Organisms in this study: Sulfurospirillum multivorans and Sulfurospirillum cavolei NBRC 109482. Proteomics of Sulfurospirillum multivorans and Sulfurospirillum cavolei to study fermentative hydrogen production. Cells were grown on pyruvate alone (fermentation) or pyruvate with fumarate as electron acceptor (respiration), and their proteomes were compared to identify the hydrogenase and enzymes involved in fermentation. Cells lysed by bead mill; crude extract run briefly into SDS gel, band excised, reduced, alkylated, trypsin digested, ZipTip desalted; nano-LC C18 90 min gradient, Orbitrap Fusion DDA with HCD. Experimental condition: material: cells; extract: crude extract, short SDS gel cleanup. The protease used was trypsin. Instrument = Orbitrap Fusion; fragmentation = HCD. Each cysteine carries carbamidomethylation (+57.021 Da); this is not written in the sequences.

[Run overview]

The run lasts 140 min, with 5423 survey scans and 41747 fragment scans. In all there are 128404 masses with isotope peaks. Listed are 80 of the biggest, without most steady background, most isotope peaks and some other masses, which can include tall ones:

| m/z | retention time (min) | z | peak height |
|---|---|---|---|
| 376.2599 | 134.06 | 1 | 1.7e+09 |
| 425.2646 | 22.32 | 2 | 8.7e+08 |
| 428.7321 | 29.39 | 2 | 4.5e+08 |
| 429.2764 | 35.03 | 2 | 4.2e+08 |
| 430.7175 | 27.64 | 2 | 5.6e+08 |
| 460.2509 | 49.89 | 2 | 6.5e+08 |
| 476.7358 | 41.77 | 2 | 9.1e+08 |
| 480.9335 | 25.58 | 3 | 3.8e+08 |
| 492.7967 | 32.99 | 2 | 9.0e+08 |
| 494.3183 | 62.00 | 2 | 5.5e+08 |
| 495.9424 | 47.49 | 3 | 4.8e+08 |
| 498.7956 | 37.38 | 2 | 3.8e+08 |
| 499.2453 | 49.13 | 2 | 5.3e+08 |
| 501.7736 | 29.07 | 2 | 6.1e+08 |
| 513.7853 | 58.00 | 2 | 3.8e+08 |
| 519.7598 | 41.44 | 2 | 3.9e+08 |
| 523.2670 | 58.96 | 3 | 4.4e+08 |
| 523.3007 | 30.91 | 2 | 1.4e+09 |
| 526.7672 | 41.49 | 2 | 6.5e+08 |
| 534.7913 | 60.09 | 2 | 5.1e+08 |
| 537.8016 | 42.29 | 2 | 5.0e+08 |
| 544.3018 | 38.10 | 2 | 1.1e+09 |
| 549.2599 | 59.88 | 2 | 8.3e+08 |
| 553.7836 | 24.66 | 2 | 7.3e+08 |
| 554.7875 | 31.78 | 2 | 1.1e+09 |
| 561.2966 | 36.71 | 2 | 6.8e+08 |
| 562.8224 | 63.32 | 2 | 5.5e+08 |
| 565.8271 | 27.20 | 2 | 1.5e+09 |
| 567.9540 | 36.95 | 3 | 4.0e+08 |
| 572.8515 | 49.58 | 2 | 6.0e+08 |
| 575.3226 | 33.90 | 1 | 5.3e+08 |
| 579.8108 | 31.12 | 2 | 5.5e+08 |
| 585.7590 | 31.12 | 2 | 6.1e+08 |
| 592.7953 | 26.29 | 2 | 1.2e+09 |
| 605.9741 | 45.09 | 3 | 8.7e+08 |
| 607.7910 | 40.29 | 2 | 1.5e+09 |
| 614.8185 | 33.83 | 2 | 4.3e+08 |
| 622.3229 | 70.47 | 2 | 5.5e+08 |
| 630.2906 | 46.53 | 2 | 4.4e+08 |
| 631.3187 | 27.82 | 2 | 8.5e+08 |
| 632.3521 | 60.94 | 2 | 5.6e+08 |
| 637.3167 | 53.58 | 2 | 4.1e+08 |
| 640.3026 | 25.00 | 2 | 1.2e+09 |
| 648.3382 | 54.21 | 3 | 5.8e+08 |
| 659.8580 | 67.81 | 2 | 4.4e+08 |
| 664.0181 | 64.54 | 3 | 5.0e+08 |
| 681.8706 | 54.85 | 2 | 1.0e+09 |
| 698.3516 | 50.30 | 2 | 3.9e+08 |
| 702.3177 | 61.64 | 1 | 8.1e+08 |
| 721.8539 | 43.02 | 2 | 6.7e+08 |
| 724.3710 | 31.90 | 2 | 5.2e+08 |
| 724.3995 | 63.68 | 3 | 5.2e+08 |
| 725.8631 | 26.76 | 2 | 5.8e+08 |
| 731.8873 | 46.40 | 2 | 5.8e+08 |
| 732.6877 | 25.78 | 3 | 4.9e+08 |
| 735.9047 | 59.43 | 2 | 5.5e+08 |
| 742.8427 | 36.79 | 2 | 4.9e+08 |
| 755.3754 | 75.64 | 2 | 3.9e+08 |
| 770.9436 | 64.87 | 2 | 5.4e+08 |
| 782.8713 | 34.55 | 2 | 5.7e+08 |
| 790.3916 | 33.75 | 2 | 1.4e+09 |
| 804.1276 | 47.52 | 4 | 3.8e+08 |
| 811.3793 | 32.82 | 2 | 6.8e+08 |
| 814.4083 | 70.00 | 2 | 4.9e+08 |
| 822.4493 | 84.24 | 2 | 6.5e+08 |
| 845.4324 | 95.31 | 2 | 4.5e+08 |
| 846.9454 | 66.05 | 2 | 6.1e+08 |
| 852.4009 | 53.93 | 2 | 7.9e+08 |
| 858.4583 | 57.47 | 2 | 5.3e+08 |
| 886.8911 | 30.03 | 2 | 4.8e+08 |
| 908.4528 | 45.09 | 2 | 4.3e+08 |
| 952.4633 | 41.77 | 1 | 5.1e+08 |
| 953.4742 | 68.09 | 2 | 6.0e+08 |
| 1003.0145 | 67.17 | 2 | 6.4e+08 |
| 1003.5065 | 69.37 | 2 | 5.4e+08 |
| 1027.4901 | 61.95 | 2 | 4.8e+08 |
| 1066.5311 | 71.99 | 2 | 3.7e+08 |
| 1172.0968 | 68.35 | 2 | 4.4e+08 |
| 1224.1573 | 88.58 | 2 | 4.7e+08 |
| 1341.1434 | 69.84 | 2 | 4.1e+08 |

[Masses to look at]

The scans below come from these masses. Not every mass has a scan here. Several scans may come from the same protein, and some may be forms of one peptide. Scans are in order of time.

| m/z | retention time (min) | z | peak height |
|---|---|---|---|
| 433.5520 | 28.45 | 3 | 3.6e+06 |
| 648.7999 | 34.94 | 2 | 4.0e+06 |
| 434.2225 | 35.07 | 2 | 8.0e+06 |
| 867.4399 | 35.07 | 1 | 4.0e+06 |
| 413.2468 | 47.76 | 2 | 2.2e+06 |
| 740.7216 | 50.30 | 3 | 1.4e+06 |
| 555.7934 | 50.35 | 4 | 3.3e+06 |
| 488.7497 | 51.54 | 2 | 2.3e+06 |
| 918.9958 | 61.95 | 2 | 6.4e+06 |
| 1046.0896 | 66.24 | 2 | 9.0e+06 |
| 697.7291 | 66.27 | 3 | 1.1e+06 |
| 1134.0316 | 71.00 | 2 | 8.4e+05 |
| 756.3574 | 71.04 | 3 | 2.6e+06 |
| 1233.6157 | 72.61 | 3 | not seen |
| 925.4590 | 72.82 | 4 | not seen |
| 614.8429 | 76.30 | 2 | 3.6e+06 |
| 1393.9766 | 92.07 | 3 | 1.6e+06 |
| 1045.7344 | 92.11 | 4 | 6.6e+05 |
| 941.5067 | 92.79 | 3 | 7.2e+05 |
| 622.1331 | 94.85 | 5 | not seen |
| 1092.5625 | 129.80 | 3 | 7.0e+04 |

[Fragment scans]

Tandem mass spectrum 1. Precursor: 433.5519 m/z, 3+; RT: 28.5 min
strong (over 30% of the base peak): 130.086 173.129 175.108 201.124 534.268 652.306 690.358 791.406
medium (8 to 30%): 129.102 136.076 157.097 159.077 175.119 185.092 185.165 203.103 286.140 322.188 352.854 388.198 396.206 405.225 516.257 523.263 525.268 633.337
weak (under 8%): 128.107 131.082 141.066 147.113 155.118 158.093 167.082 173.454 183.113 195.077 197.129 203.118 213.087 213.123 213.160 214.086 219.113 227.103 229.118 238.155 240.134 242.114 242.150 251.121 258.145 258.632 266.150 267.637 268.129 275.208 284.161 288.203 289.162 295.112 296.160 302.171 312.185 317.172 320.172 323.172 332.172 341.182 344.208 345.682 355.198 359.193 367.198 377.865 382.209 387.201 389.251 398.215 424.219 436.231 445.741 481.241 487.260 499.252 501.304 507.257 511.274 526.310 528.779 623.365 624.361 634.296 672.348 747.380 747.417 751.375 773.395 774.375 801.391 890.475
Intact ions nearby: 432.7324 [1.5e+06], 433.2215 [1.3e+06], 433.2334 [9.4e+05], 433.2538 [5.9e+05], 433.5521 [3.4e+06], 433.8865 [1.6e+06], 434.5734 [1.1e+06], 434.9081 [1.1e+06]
Interpretation: unassigned
Some peaks fit a peptide that may have been co-isolated: LVESFGGR, 2+, precursor 432.73. Ions: 175.119 is y1, 213.160 is b2, 289.162 is y3, 436.231 is y4, 523.263 is y5, 652.306 is y6, 751.375 is y7

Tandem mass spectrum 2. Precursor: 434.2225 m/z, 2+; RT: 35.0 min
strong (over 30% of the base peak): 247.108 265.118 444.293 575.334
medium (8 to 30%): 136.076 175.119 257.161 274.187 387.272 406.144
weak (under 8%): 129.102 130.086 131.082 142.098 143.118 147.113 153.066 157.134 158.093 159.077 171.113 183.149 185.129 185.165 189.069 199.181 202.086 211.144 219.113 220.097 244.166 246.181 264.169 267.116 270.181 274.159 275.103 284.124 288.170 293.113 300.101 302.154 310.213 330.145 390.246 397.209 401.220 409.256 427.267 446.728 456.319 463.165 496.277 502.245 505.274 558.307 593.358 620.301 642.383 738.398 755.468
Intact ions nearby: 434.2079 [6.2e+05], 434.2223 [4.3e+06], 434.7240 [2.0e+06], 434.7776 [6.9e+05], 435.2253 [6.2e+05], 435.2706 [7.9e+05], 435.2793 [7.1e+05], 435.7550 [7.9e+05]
Interpretation: EYMGIVR
Match probability: 0.99
Source protein: Putative peroxiredoxin bcp (SMUL_0242, A0AA86AJR4)
Interpreted peaks: 136.076 is Y immonium, 143.118 is internal GI-CO, 158.093 is y1-NH3, 171.113 is internal GI, 175.119 is y1, 189.069 is internal MG, 257.161 is y2-NH3, 265.118 is a2, 270.181 is internal GIV, 274.187 is y2, 275.103 is b2-H2O, 288.170 is y5++, 293.113 is b2, 302.154 is internal MGI, 387.272 is y3, 401.220 is internal MGIV, 406.144 is b3-H2O, 427.267 is y4-NH3, 444.293 is y4, 463.165 is b4-H2O, 558.307 is y5-NH3, 575.334 is y5, 738.398 is y6

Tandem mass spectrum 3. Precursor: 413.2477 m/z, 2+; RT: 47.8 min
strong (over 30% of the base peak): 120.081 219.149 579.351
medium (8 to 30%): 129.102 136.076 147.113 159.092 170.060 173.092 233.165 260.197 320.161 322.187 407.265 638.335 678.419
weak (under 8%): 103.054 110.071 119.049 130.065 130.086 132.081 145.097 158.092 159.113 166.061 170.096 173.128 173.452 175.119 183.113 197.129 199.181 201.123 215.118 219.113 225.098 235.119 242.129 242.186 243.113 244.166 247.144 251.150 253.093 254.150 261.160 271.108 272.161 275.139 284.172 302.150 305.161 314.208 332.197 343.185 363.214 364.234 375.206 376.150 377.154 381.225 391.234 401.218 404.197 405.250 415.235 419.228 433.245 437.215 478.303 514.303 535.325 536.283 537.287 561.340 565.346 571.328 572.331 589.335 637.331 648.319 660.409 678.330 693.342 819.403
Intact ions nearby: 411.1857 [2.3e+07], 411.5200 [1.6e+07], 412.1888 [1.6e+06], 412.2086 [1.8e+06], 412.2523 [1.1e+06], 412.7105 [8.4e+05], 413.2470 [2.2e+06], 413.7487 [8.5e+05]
Interpretation: FVTAFLK
Match probability: 0.99
Source protein: Uncharacterized protein (SMUL_0216, A0AA86DX23)
Interpreted peaks: 120.081 is F immonium, 129.102 is y1-H2O, 130.086 is y1-NH3, 145.097 is internal TA-CO, 147.113 is y1, 173.092 is internal TA, 173.128 is internal VT-CO, 183.113 is internal VT-H2O, 201.123 is internal VT, 219.113 is internal AF, 219.149 is a2, 233.165 is internal FL-CO, 242.186 is y2-H2O, 247.144 is b2, 254.150 is internal VTA-H2O, 260.197 is y2, 261.160 is internal FL, 272.161 is internal VTA, 302.150 is internal TAF-H2O, 320.161 is internal TAF, 332.197 is internal AFL, 391.234 is a4, 401.218 is b4-H2O, 407.265 is y3, 419.228 is b4, 433.245 is internal TAFL, 478.303 is y4, 561.340 is y5-H2O, 579.351 is y5, 660.409 is y6-H2O, 678.419 is y6

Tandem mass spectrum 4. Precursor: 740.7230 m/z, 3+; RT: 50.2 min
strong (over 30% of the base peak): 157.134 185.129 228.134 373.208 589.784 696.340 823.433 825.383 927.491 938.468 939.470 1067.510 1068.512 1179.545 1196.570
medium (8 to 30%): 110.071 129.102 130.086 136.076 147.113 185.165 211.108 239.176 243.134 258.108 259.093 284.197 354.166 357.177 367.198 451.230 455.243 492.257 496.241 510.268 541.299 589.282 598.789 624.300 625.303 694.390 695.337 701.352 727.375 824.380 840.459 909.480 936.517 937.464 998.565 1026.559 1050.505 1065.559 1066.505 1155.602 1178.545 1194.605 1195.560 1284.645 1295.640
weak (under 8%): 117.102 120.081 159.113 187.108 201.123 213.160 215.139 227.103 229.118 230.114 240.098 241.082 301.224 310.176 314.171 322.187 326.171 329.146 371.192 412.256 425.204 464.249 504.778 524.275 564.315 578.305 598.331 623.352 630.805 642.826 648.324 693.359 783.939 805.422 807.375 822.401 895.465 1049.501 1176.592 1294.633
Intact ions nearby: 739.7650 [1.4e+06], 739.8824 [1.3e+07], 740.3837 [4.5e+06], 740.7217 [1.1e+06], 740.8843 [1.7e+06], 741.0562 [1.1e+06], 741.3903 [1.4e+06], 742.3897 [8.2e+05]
Interpretation: VIRNDELSVEEIEALHPEK
Match probability: 0.99
Source protein: Anthranilate synthase component II (SMUL_2338, A0AA86E065)
Interpreted peaks: 110.071 is H immonium, 129.102 is y1-H2O, 130.086 is y1-NH3, 147.113 is y1, 185.165 is a2, 187.108 is y3++, 213.160 is b2, 314.171 is internal IEA, 322.187 is internal ALH, 373.208 is y3, 451.230 is internal EALH, 455.243 is b8-H2O++, 464.249 is b8++, 492.257 is y4-H2O, 504.778 is b9-H2O++, 510.268 is y4, 524.275 is y9-H2O++, 578.305 is b10++, 598.331 is b5, 623.352 is y5, 642.826 is b11++, 694.390 is y6, 727.375 is b6, 805.422 is y7-H2O, 823.433 is y7, 840.459 is b7, 909.480 is b8-H2O, 927.491 is b8, 936.517 is y8, 998.565 is a9, 1026.559 is b9, 1065.559 is y9, 1155.602 is b10, 1176.592 is y10-H2O, 1194.605 is y10, 1284.645 is b11

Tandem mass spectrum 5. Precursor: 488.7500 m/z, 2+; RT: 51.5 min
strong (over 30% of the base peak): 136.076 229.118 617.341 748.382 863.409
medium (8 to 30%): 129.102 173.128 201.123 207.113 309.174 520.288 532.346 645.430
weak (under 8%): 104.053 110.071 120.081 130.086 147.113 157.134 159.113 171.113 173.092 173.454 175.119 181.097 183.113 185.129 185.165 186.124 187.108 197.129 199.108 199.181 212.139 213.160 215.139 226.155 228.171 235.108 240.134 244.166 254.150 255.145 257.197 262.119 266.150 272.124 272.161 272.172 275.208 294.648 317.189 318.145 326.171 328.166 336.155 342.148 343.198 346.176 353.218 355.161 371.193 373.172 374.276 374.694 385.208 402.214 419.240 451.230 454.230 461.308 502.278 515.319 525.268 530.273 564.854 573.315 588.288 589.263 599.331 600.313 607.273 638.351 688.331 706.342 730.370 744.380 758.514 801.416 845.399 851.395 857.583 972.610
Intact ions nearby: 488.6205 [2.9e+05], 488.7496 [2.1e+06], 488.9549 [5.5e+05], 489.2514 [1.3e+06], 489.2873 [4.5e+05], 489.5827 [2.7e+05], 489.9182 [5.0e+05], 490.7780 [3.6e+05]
Interpretation: IDMPTFPR
Match probability: 0.99
Source protein: Uncharacterized protein (SMUL_0216, A0AA86DX23)
Interpreted peaks: 104.053 is M immonium, 120.081 is F immonium, 171.113 is internal PT-CO, 175.119 is y1, 181.097 is internal PT-H2O, 199.108 is internal PT, 201.123 is a2, 229.118 is b2, 255.145 is y2-NH3, 272.172 is y2, 309.174 is y5++, 328.166 is internal PTF-H2O, 342.148 is b3-H2O, 346.176 is internal PTF, 374.694 is y6++, 402.214 is y3-NH3, 419.240 is y3, 502.278 is y4-H2O, 520.288 is y4, 599.331 is y5-H2O, 600.313 is y5-NH3, 617.341 is y5, 730.370 is y6-H2O, 748.382 is y6, 845.399 is y7-H2O, 863.409 is y7
Apparently also in the isolation window: YATVGDVIIASVKK, 3+, precursor 488.62. Ions: 147.113 is y1, 235.108 is b2, 275.208 is y2, 336.155 is b3, 374.276 is y3, 461.308 is y4, 532.346 is y5, 607.273 is b6, 645.430 is y6, 706.342 is b7, 758.514 is y7, 857.583 is y8, 972.610 is y9

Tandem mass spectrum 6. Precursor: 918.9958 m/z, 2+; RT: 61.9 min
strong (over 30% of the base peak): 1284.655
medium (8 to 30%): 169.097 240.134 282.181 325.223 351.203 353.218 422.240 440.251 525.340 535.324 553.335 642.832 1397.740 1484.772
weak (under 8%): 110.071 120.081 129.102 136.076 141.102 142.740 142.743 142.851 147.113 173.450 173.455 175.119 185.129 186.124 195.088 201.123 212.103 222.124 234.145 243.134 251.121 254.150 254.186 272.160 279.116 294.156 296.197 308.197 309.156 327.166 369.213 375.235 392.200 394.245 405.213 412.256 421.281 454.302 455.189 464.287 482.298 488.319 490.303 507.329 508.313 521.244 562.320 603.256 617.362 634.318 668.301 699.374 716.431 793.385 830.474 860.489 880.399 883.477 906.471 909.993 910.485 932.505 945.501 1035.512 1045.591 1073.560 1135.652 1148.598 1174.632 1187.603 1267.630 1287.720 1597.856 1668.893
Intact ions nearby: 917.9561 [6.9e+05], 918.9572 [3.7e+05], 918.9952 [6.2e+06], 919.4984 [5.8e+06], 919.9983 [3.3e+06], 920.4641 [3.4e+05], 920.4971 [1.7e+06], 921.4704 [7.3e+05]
Interpretation: APALSLPNQDNVEISLR
Match probability: 0.99
Source protein: Putative peroxiredoxin bcp (SMUL_0242, A0AA86AJR4)
Interpreted peaks: 141.102 is a2, 169.097 is b2, 175.119 is y1, 185.129 is internal AL, 201.123 is internal LS, 212.103 is internal PN, 222.124 is b3-H2O, 240.134 is b3, 243.134 is internal EI, 254.150 is internal ALS-H2O, 272.160 is internal ALS, 282.181 is internal PAL, 325.223 is a4, 353.218 is b4, 369.213 is internal PALS, 375.235 is y3, 412.256 is a5, 422.240 is b5-H2O, 440.251 is b5, 455.189 is internal PNQD, 482.298 is internal PALSL, 488.319 is y4, 525.340 is a6, 535.324 is b6-H2O, 553.335 is b6, 617.362 is y5, 634.318 is y11-NH3++, 642.832 is y11++, 668.301 is internal PNQDNV, 699.374 is y12++, 716.431 is y6, 830.474 is y7, 883.477 is y16++, 909.993 is precursor-H2O++, 910.485 is precursor-NH3++, 945.501 is y8, 1073.560 is y9, 1187.603 is y10, 1267.630 is y11-NH3, 1284.655 is y11, 1397.740 is y12, 1484.772 is y13, 1597.856 is y14, 1668.893 is y15

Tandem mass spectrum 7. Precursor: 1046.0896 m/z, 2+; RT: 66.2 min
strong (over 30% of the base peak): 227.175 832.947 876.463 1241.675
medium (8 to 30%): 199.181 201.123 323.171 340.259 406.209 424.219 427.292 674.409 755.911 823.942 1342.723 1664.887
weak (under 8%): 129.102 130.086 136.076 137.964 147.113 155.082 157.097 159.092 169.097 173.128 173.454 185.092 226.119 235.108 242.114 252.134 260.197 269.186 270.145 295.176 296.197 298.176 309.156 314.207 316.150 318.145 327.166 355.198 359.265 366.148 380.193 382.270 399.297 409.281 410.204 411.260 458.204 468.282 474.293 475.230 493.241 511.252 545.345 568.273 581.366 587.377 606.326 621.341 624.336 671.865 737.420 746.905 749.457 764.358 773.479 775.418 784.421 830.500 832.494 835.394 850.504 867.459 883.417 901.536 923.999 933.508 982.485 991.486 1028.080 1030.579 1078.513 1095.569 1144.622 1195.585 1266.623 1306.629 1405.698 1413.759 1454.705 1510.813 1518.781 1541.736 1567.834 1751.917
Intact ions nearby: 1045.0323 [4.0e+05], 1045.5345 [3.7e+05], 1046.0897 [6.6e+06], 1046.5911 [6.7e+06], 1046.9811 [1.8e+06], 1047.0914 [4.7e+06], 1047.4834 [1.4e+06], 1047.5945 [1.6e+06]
Interpretation: IIISPGPATPNEAGVSLDVIK
Match probability: 0.99
Source protein: Anthranilate synthase component II (SMUL_2338, A0AA86E065)
Interpreted peaks: 129.102 is y1-H2O, 130.086 is y1-NH3, 147.113 is y1, 155.082 is internal PG, 157.097 is internal GV, 169.097 is internal PA, 173.128 is internal IS-CO, 185.092 is internal SP, 199.181 is a2, 201.123 is internal IS, 226.119 is internal GPA, 227.175 is b2, 242.114 is internal SPG, 252.134 is internal PGP, 260.197 is y2, 270.145 is internal PAT, 296.197 is internal IIS-H2O, 298.176 is internal ISP, 314.207 is internal IIS, 316.150 is internal SLD, 323.171 is internal PGPA, 327.166 is internal GPAT, 340.259 is b3, 355.198 is internal ISPG, 359.265 is y3, 399.297 is a4, 409.281 is b4-H2O, 411.260 is internal IISP, 424.219 is internal PGPAT, 427.292 is b4, 474.293 is y4, 568.273 is internal PNEAGV, 581.366 is b6, 587.377 is y5, 621.341 is y12++, 671.865 is y13++, 674.409 is y6, 746.905 is y15-H2O++, 749.457 is b8, 755.911 is y15++, 773.479 is y7, 775.418 is y16-H2O++, 784.421 is y16++, 823.942 is y17-H2O++, 830.500 is y8, 832.494 is b9-H2O, 832.947 is y17++, 850.504 is b9, 867.459 is y18-H2O++, 876.463 is y18++, 901.536 is y9, 923.999 is y19-H2O++, 1030.579 is y10, 1144.622 is y11, 1241.675 is y12, 1342.723 is y13, 1413.759 is y14, 1510.813 is y15, 1567.834 is y16, 1664.887 is y17, 1751.917 is y18
Apparently also in the isolation window: AYMWSSTAGAEYEIAEVSK, 2+, precursor 1046.98. Ions: 235.108 is b2, 366.148 is b3, 1195.585 is y11, 1266.623 is y12, 1454.705 is y14, 1541.736 is y15

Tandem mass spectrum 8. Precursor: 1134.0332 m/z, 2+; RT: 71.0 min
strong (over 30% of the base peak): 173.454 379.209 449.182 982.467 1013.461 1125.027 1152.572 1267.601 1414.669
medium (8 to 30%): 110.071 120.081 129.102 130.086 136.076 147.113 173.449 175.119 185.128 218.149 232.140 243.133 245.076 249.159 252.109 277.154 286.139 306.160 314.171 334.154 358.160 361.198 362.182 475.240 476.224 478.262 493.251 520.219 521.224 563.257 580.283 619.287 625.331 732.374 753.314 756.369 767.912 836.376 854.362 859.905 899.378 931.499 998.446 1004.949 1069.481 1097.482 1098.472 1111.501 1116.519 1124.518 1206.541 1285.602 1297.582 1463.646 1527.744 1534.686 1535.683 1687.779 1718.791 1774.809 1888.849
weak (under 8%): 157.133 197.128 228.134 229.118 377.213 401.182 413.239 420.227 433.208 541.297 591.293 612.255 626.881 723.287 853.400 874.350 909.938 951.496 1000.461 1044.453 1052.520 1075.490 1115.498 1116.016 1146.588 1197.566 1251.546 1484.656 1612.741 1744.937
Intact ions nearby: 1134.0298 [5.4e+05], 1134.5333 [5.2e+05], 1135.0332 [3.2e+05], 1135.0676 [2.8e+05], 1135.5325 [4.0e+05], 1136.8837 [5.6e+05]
Interpretation: QLHNSCLFDGLPEMFTTTR
Match probability: 0.99
Source protein: Anthranilate synthase component II (SMUL_2338, A0AA86E065)
Interpreted peaks: 110.071 is H immonium, 120.081 is F immonium, 175.119 is y1, 252.109 is internal HN, 286.139 is internal DGL, 361.198 is b3-H2O, 362.182 is b3-NH3, 377.213 is y3, 379.209 is b3, 433.208 is internal LFDG, 475.240 is b4-H2O, 476.224 is b4-NH3, 478.262 is y4, 493.251 is b4, 563.257 is b5-NH3, 580.283 is b5, 625.331 is y5, 723.287 is b6-NH3, 756.369 is y6, 836.376 is b7-NH3, 853.400 is b7, 982.467 is y8, 1000.461 is b8, 1004.949 is y17-NH3++, 1013.461 is y17++, 1097.482 is b9-H2O, 1098.472 is b9-NH3, 1115.498 is b9, 1125.027 is precursor-H2O++, 1152.572 is y10, 1267.601 is y11, 1285.602 is b11, 1414.669 is y12, 1527.744 is y13, 1687.779 is y14, 1774.809 is y15, 1888.849 is y16

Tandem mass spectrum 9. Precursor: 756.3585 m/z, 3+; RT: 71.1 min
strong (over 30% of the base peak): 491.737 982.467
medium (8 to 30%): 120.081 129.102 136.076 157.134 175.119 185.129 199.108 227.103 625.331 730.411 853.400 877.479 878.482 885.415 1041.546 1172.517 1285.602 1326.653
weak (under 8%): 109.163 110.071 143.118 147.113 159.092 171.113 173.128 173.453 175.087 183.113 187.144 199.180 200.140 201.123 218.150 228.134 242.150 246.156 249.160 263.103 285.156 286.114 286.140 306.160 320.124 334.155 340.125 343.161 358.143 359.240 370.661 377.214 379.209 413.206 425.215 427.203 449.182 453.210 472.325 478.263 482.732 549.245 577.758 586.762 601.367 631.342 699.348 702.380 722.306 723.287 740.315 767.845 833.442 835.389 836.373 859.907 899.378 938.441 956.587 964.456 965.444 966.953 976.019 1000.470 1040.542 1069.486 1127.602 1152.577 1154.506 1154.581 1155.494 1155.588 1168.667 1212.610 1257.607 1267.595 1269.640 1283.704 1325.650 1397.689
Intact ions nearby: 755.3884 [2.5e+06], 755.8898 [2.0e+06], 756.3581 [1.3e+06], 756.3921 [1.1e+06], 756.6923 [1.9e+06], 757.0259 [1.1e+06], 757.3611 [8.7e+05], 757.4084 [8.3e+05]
Same neutral mass as scan 8, at another charge and at about the same time. Recurring here: scan 8's b11, y1, y3, y4, y5, y8, y10 and y11.
Interpretation: QLHNSCLFDGLPEMFTTTR
Match probability: 0.99
Source protein: Anthranilate synthase component II (SMUL_2338, A0AA86E065)
Interpreted peaks: 110.071 is H immonium, 120.081 is F immonium, 143.118 is internal GL-CO, 171.113 is internal GL, 175.119 is y1, 199.108 is internal PE-CO, 227.103 is internal PE, 242.150 is b2, 263.103 is internal FD, 286.140 is internal DGL, 320.124 is internal FDG, 358.143 is internal PEM, 370.661 is b6++, 377.214 is y3, 379.209 is b3, 427.203 is b7++, 478.263 is y4, 482.732 is y8-H2O++, 491.737 is y8++, 549.245 is b9-H2O++, 577.758 is b10-H2O++, 586.762 is b10++, 625.331 is y5, 722.306 is b6-H2O, 723.287 is b6-NH3, 740.315 is b6, 835.389 is b7-H2O, 836.373 is b7-NH3, 853.400 is b7, 885.415 is y7, 964.456 is y8-H2O, 965.444 is y8-NH3, 982.467 is y8, 1000.470 is b8, 1152.577 is y10, 1154.506 is b10-H2O, 1155.494 is b10-NH3, 1172.517 is b10, 1257.607 is a11, 1267.595 is y11, 1285.602 is b11

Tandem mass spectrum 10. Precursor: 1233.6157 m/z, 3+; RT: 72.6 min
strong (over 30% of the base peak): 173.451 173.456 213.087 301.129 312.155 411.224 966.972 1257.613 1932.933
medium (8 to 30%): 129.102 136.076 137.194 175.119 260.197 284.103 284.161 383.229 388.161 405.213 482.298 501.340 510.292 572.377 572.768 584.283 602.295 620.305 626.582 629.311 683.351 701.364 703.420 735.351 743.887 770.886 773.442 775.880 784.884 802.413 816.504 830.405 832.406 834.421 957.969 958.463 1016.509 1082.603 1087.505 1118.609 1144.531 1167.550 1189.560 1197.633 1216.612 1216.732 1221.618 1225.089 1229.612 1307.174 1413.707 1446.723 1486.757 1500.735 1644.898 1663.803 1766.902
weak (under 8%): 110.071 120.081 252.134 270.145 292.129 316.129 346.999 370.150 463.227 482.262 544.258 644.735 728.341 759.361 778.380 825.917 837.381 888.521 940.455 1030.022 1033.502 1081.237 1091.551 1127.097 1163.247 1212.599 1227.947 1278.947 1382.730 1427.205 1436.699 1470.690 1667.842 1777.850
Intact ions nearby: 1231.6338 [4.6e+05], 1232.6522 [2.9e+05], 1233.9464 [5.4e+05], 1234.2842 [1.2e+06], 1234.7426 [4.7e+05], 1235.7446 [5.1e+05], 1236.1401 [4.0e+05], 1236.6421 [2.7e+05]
Interpretation: YHSLTVEQEGLPDVVVPTAYSTDDHEIMALQIK
Match probability: 0.99
Source protein: Anthranilate synthase component II (SMUL_2338, A0AA86E065)
Interpreted peaks: 110.071 is H immonium, 129.102 is y1-H2O, 136.076 is Y immonium, 213.087 is internal PD, 252.134 is internal PTA-H2O, 260.197 is y2, 270.145 is internal PTA, 301.129 is b2, 312.155 is internal PDV, 370.150 is b3-H2O, 388.161 is b3, 411.224 is internal PDVV, 501.340 is y4, 510.292 is internal PDVVV, 544.258 is b9++, 572.377 is y5, 572.768 is b10++, 584.283 is b5-H2O, 602.295 is b5, 620.305 is b11-H2O++, 629.311 is b11++, 683.351 is b6-H2O, 701.364 is b6, 703.420 is y6, 735.351 is b13++, 775.880 is b14-H2O++, 784.884 is b14++, 802.413 is a7, 816.504 is y7, 830.405 is b7, 832.406 is y14++, 834.421 is b15++, 940.455 is b8-H2O, 957.969 is y17-H2O++, 958.463 is b8, 966.972 is y17++, 1016.509 is y18++, 1082.603 is y9, 1087.505 is b9, 1091.551 is b20-NH3++, 1144.531 is b10, 1197.633 is y10, 1221.618 is y22++, 1227.947 is precursor-NH3+++, 1229.612 is a11, 1257.613 is b11, 1413.707 is y12, 1500.735 is y13, 1663.803 is y14, 1667.842 is b15, 1766.902 is b16, 1932.933 is y17

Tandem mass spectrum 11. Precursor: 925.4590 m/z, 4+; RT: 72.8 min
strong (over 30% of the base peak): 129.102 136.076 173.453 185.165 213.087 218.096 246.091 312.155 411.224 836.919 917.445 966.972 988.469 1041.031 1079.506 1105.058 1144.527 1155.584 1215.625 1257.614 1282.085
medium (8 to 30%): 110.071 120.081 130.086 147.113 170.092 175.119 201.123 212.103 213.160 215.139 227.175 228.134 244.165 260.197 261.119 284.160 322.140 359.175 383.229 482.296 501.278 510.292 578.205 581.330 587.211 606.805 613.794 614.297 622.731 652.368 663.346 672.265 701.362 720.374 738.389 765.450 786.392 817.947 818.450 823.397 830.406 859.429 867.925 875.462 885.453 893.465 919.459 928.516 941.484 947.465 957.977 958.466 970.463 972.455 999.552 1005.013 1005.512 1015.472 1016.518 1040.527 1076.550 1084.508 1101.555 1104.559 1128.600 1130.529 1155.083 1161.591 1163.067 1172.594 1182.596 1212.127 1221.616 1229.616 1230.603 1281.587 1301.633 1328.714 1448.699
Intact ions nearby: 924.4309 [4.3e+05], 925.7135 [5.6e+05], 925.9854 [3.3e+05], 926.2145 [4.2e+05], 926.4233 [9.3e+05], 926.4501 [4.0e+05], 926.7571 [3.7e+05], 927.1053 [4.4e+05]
Same neutral mass as scan 10, in a different charge state and at about the same time. Shared peaks include that scan's b6, b7, b8, b10, b11, y2, y17++ and y22++.
Interpretation: YHSLTVEQEGLPDVVVPTAYSTDDHEIMALQIK
Match probability: 0.90
Source protein: Anthranilate synthase component II (SMUL_2338, A0AA86E065)
Interpreted peaks: 110.071 is H immonium, 129.102 is y1-H2O, 130.086 is y1-NH3, 136.076 is Y immonium, 147.113 is y1, 260.197 is y2, 312.155 is internal PDV, 322.140 is internal AYS, 411.224 is internal PDVV, 510.292 is internal PDVVV, 701.362 is b6, 823.397 is y14-H2O++, 830.406 is b7, 867.925 is y15++, 928.516 is y8-NH3, 958.466 is b8, 966.972 is y17++, 1104.559 is y30+++, 1144.527 is b10, 1221.616 is y22++, 1229.616 is a11, 1257.614 is b11

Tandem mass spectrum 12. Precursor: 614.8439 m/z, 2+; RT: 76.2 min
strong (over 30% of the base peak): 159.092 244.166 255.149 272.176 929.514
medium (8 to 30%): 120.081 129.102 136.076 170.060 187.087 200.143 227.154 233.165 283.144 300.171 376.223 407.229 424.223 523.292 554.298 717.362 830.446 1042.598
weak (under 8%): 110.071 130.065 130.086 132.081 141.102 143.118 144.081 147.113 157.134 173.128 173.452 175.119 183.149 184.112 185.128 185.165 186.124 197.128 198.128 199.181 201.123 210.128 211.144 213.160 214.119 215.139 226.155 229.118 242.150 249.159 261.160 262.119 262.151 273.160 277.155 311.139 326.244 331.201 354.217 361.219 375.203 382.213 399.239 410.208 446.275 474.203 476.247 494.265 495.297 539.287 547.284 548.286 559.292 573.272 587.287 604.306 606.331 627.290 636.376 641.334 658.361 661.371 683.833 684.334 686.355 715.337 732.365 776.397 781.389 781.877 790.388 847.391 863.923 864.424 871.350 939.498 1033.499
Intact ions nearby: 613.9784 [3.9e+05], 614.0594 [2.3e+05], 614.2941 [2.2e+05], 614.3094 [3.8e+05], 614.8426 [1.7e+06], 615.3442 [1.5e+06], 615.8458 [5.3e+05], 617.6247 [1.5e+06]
Interpretation: WIVLYFYPK
Match probability: 0.99
Source protein: Putative peroxiredoxin bcp (SMUL_0242, A0AA86AJR4)
Interpreted peaks: 120.081 is F immonium, 129.102 is y1-H2O, 130.086 is y1-NH3, 136.076 is Y immonium, 147.113 is y1, 159.092 is W immonium, 185.165 is internal IV-CO, 213.160 is internal IV, 226.155 is y2-H2O, 244.166 is y2, 249.159 is internal LY-CO, 272.176 is a2, 277.155 is internal LY, 283.144 is internal YF-CO, 300.171 is b2, 311.139 is internal YF, 326.244 is internal IVL, 376.223 is internal VLY, 399.239 is b3, 407.229 is y3, 424.223 is internal LYF, 474.203 is internal YFY, 523.292 is internal VLYF, 554.298 is y4, 587.287 is internal LYFY, 606.331 is precursor-NH3++, 717.362 is y5, 830.446 is y6, 929.514 is y7, 1042.598 is y8

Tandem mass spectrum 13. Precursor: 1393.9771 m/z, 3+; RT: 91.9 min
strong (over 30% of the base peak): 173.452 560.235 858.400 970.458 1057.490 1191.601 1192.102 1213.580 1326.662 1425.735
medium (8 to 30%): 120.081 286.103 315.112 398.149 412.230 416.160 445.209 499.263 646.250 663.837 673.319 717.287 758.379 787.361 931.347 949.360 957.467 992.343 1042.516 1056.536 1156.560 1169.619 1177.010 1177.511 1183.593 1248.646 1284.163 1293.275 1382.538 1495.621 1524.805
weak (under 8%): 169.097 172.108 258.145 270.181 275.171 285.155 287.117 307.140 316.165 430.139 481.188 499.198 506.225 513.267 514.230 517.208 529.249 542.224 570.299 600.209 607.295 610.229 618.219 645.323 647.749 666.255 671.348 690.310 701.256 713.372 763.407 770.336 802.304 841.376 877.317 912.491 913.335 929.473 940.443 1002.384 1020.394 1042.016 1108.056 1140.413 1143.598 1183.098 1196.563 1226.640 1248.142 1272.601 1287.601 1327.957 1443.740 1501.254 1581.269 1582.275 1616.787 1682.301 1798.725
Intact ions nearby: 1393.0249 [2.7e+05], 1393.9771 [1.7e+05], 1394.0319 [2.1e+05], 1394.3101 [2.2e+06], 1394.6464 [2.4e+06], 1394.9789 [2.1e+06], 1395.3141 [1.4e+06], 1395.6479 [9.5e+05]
Interpretation: DSTPGCTTEACDFTAALPAFEDLNAVVLGVSPDSTASHQK
Match probability: 0.90
Source protein: Putative peroxiredoxin bcp (SMUL_0242, A0AA86AJR4)
Interpreted peaks: 120.081 is F immonium, 169.097 is internal PA, 258.145 is y2-NH3, 270.181 is internal AVV, 275.171 is y2, 285.155 is internal NAV, 286.103 is b3-H2O, 315.112 is internal PGC, 316.165 is internal PAF, 412.230 is y3, 416.160 is internal TPGC, 445.209 is internal PAFE, 499.263 is y4, 517.208 is internal PGCTT, 529.249 is y10++, 560.235 is internal PAFED, 570.299 is y5, 600.209 is b6-H2O, 607.295 is y12++, 618.219 is b6, 646.250 is internal PGCTTE, 663.837 is y13++, 671.348 is y6, 673.319 is internal PAFEDL, 701.256 is b7-H2O, 713.372 is y14++, 758.379 is y7, 802.304 is b8-H2O, 931.347 is b9-H2O, 949.360 is b9, 970.458 is y9, 1002.384 is b10-H2O, 1020.394 is b10, 1057.490 is y10, 1156.560 is y11, 1183.098 is y23-NH3++, 1183.593 is y23-NH3++ isotope, 1191.601 is y23++, 1192.102 is y23++ isotope, 1196.563 is y12-NH3, 1213.580 is y12, 1248.142 is y24++, 1326.662 is y13, 1425.735 is y14, 1524.805 is y15, 1798.725 is b17

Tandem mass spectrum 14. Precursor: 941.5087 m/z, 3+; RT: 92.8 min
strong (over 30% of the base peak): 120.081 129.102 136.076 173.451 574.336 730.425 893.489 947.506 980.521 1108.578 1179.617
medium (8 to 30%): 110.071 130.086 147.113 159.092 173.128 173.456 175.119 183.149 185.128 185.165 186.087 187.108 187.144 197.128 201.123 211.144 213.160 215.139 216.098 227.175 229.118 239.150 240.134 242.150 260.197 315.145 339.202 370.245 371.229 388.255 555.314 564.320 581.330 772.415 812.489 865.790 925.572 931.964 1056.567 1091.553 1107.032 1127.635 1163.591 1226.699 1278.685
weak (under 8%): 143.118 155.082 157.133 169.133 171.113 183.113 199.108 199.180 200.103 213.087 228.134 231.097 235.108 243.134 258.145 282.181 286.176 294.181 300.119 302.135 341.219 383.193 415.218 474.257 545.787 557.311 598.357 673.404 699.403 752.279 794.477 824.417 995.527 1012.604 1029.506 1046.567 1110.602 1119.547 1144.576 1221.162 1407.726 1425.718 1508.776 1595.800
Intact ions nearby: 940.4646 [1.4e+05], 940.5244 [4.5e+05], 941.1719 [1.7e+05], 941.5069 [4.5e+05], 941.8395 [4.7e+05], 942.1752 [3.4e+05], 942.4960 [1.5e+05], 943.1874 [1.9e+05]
Interpretation: QKLDITLLSDVSTEVAQSYGVWQLK picked at isotope +1
Match probability: 0.99
Source protein: Putative peroxiredoxin bcp (SMUL_0242, A0AA86AJR4)
Interpreted peaks: 120.081 is b2-H2O++, 129.102 is y1-H2O, 130.086 is y1-NH3, 136.076 is Y immonium, 143.118 is internal VA-CO, 147.113 is y1, 159.092 is W immonium, 171.113 is internal VA, 173.128 is internal LS-CO, 183.113 is internal LS-H2O, 187.108 is internal VS, 187.144 is internal IT-CO, 197.128 is internal IT-H2O, 199.180 is internal LL-CO, 200.103 is internal AQ, 201.123 is internal LS, 213.087 is internal TE-H2O, 215.139 is internal IT, 216.098 is internal QS, 227.175 is internal LL, 229.118 is internal LD, 231.097 is internal TE, 239.150 is b2-H2O, 240.134 is b2-NH3, 242.150 is internal QL, 260.197 is y2, 302.135 is internal SDV, 315.145 is internal WQ, 370.245 is b3, 371.229 is y3-NH3, 388.255 is y3, 415.218 is internal LSDV, 545.787 is y9-H2O++, 555.314 is b10-H2O++, 557.311 is y4-NH3, 564.320 is b10++, 574.336 is y4, 581.330 is b5-NH3, 598.357 is b5, 673.404 is y5, 699.403 is b6, 730.425 is y6, 772.415 is b14++, 794.477 is b7-H2O, 812.489 is b7, 893.489 is y7, 925.572 is b8, 980.521 is y8, 1012.604 is b9, 1091.553 is y9-NH3, 1108.578 is y9, 1110.602 is b10-NH3, 1127.635 is b10, 1179.617 is y10, 1226.699 is b11, 1278.685 is y11, 1407.726 is y12, 1508.776 is y13, 1595.800 is y14

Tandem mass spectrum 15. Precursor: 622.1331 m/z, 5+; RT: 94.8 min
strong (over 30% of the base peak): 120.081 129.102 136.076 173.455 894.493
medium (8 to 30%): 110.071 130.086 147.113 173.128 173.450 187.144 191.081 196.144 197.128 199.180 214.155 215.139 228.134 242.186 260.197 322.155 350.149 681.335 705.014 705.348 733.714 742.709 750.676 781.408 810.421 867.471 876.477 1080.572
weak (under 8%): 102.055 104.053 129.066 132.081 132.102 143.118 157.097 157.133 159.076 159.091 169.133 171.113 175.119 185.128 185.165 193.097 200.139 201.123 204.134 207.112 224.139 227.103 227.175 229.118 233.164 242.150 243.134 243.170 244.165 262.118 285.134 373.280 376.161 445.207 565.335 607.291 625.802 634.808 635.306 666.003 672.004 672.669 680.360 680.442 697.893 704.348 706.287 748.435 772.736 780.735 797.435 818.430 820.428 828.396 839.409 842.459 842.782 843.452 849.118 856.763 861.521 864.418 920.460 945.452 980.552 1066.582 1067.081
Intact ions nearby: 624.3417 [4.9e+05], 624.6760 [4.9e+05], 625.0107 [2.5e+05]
Interpretation: QIYGVQFHPESILSEHGHAILNNFLKL picked at isotope +2
Match probability: 0.85
Source protein: Anthranilate synthase component II (SMUL_2338, A0AA86E065)
Interpreted peaks: 102.055 is E immonium, 110.071 is H immonium, 120.081 is F immonium, 132.102 is y1, 136.076 is Y immonium, 187.144 is y3++, 214.155 is a2, 224.139 is b2-H2O, 242.150 is b2, 242.186 is y2-H2O, 243.170 is y2-NH3, 260.197 is y2, 373.280 is y3, 376.161 is internal NNF, 445.207 is b4-NH3, 634.808 is b11-H2O++, 635.306 is b11-H2O++ isotope, 748.435 is y6, 861.521 is y7, 1066.582 is y19++, 1067.081 is y19++ isotope

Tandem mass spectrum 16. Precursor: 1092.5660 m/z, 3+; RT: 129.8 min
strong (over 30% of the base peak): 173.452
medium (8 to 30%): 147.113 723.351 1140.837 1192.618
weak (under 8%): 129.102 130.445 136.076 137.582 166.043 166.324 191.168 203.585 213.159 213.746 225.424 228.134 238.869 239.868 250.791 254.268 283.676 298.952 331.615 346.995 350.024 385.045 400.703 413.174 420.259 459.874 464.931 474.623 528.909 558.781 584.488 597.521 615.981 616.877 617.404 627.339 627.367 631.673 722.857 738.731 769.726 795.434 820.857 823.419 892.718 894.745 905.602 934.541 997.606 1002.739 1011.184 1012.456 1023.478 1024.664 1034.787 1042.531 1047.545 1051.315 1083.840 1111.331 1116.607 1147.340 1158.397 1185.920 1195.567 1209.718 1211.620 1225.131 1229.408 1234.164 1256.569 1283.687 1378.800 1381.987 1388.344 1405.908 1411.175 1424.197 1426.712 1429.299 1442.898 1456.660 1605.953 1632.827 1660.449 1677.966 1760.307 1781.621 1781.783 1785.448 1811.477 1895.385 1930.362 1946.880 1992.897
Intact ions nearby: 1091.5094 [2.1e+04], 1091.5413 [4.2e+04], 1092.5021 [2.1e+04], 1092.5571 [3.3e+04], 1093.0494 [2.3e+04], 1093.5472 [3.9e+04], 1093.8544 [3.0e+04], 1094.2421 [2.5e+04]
Interpretation: unknown

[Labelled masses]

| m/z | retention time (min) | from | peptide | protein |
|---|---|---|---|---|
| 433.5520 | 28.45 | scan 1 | not assigned | - |
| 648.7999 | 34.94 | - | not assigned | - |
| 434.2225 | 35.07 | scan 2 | EYMGIVR | Putative peroxiredoxin bcp (A0AA86AJR4) |
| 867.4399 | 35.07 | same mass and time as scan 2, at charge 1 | EYMGIVR | Putative peroxiredoxin bcp (A0AA86AJR4) |
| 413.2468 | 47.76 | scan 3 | FVTAFLK | Uncharacterized protein (A0AA86DX23) |
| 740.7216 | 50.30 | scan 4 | VIRNDELSVEEIEALHPEK | Anthranilate synthase component II (A0AA86E065) |
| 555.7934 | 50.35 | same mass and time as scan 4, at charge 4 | VIRNDELSVEEIEALHPEK | Anthranilate synthase component II (A0AA86E065) |
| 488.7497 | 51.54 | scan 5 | IDMPTFPR | Uncharacterized protein (A0AA86DX23) |
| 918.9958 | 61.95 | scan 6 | APALSLPNQDNVEISLR | Putative peroxiredoxin bcp (A0AA86AJR4) |
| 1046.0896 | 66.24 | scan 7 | IIISPGPATPNEAGVSLDVIK | Anthranilate synthase component II (A0AA86E065) |
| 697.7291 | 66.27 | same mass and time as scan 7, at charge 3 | IIISPGPATPNEAGVSLDVIK | Anthranilate synthase component II (A0AA86E065) |
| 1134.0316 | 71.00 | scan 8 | QLHNSCLFDGLPEMFTTTR | Anthranilate synthase component II (A0AA86E065) |
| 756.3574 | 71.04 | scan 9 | QLHNSCLFDGLPEMFTTTR | Anthranilate synthase component II (A0AA86E065) |
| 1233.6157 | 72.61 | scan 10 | YHSLTVEQEGLPDVVVPTAYSTDDHEIMALQIK | Anthranilate synthase component II (A0AA86E065) |
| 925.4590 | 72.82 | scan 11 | YHSLTVEQEGLPDVVVPTAYSTDDHEIMALQIK | Anthranilate synthase component II (A0AA86E065) |
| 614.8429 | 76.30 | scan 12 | WIVLYFYPK | Putative peroxiredoxin bcp (A0AA86AJR4) |
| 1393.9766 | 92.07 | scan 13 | DSTPGCTTEACDFTAALPAFEDLNAVVLGVSPDSTASHQK | Putative peroxiredoxin bcp (A0AA86AJR4) |
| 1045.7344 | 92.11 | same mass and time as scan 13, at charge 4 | DSTPGCTTEACDFTAALPAFEDLNAVVLGVSPDSTASHQK | Putative peroxiredoxin bcp (A0AA86AJR4) |
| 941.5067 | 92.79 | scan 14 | QKLDITLLSDVSTEVAQSYGVWQLK picked at isotope +1 | Putative peroxiredoxin bcp (A0AA86AJR4) |
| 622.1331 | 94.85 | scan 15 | QIYGVQFHPESILSEHGHAILNNFLKL picked at isotope +2 | Anthranilate synthase component II (A0AA86E065) |
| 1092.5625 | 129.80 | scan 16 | not assigned | - |

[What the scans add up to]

- Scans 2, 6, 12, 13 and 14: 5 peptides of Putative peroxiredoxin bcp (SMUL_0242, A0AA86AJR4). These scans cover residues 8-24, 30-78, 83-107 and 113-119 of its 154 residues.
- Scans 3 and 5: 2 peptides of Uncharacterized protein (SMUL_0216, A0AA86DX23). These scans cover residues 6-12 and 119-126 of its 176 residues.
- Scans 4, 7, 8, 9, 10, 11 and 15: 5 peptides of Anthranilate synthase component II (SMUL_2338, A0AA86E065). These scans cover residues 28-67, 109-160 and 163-189 of its 189 residues.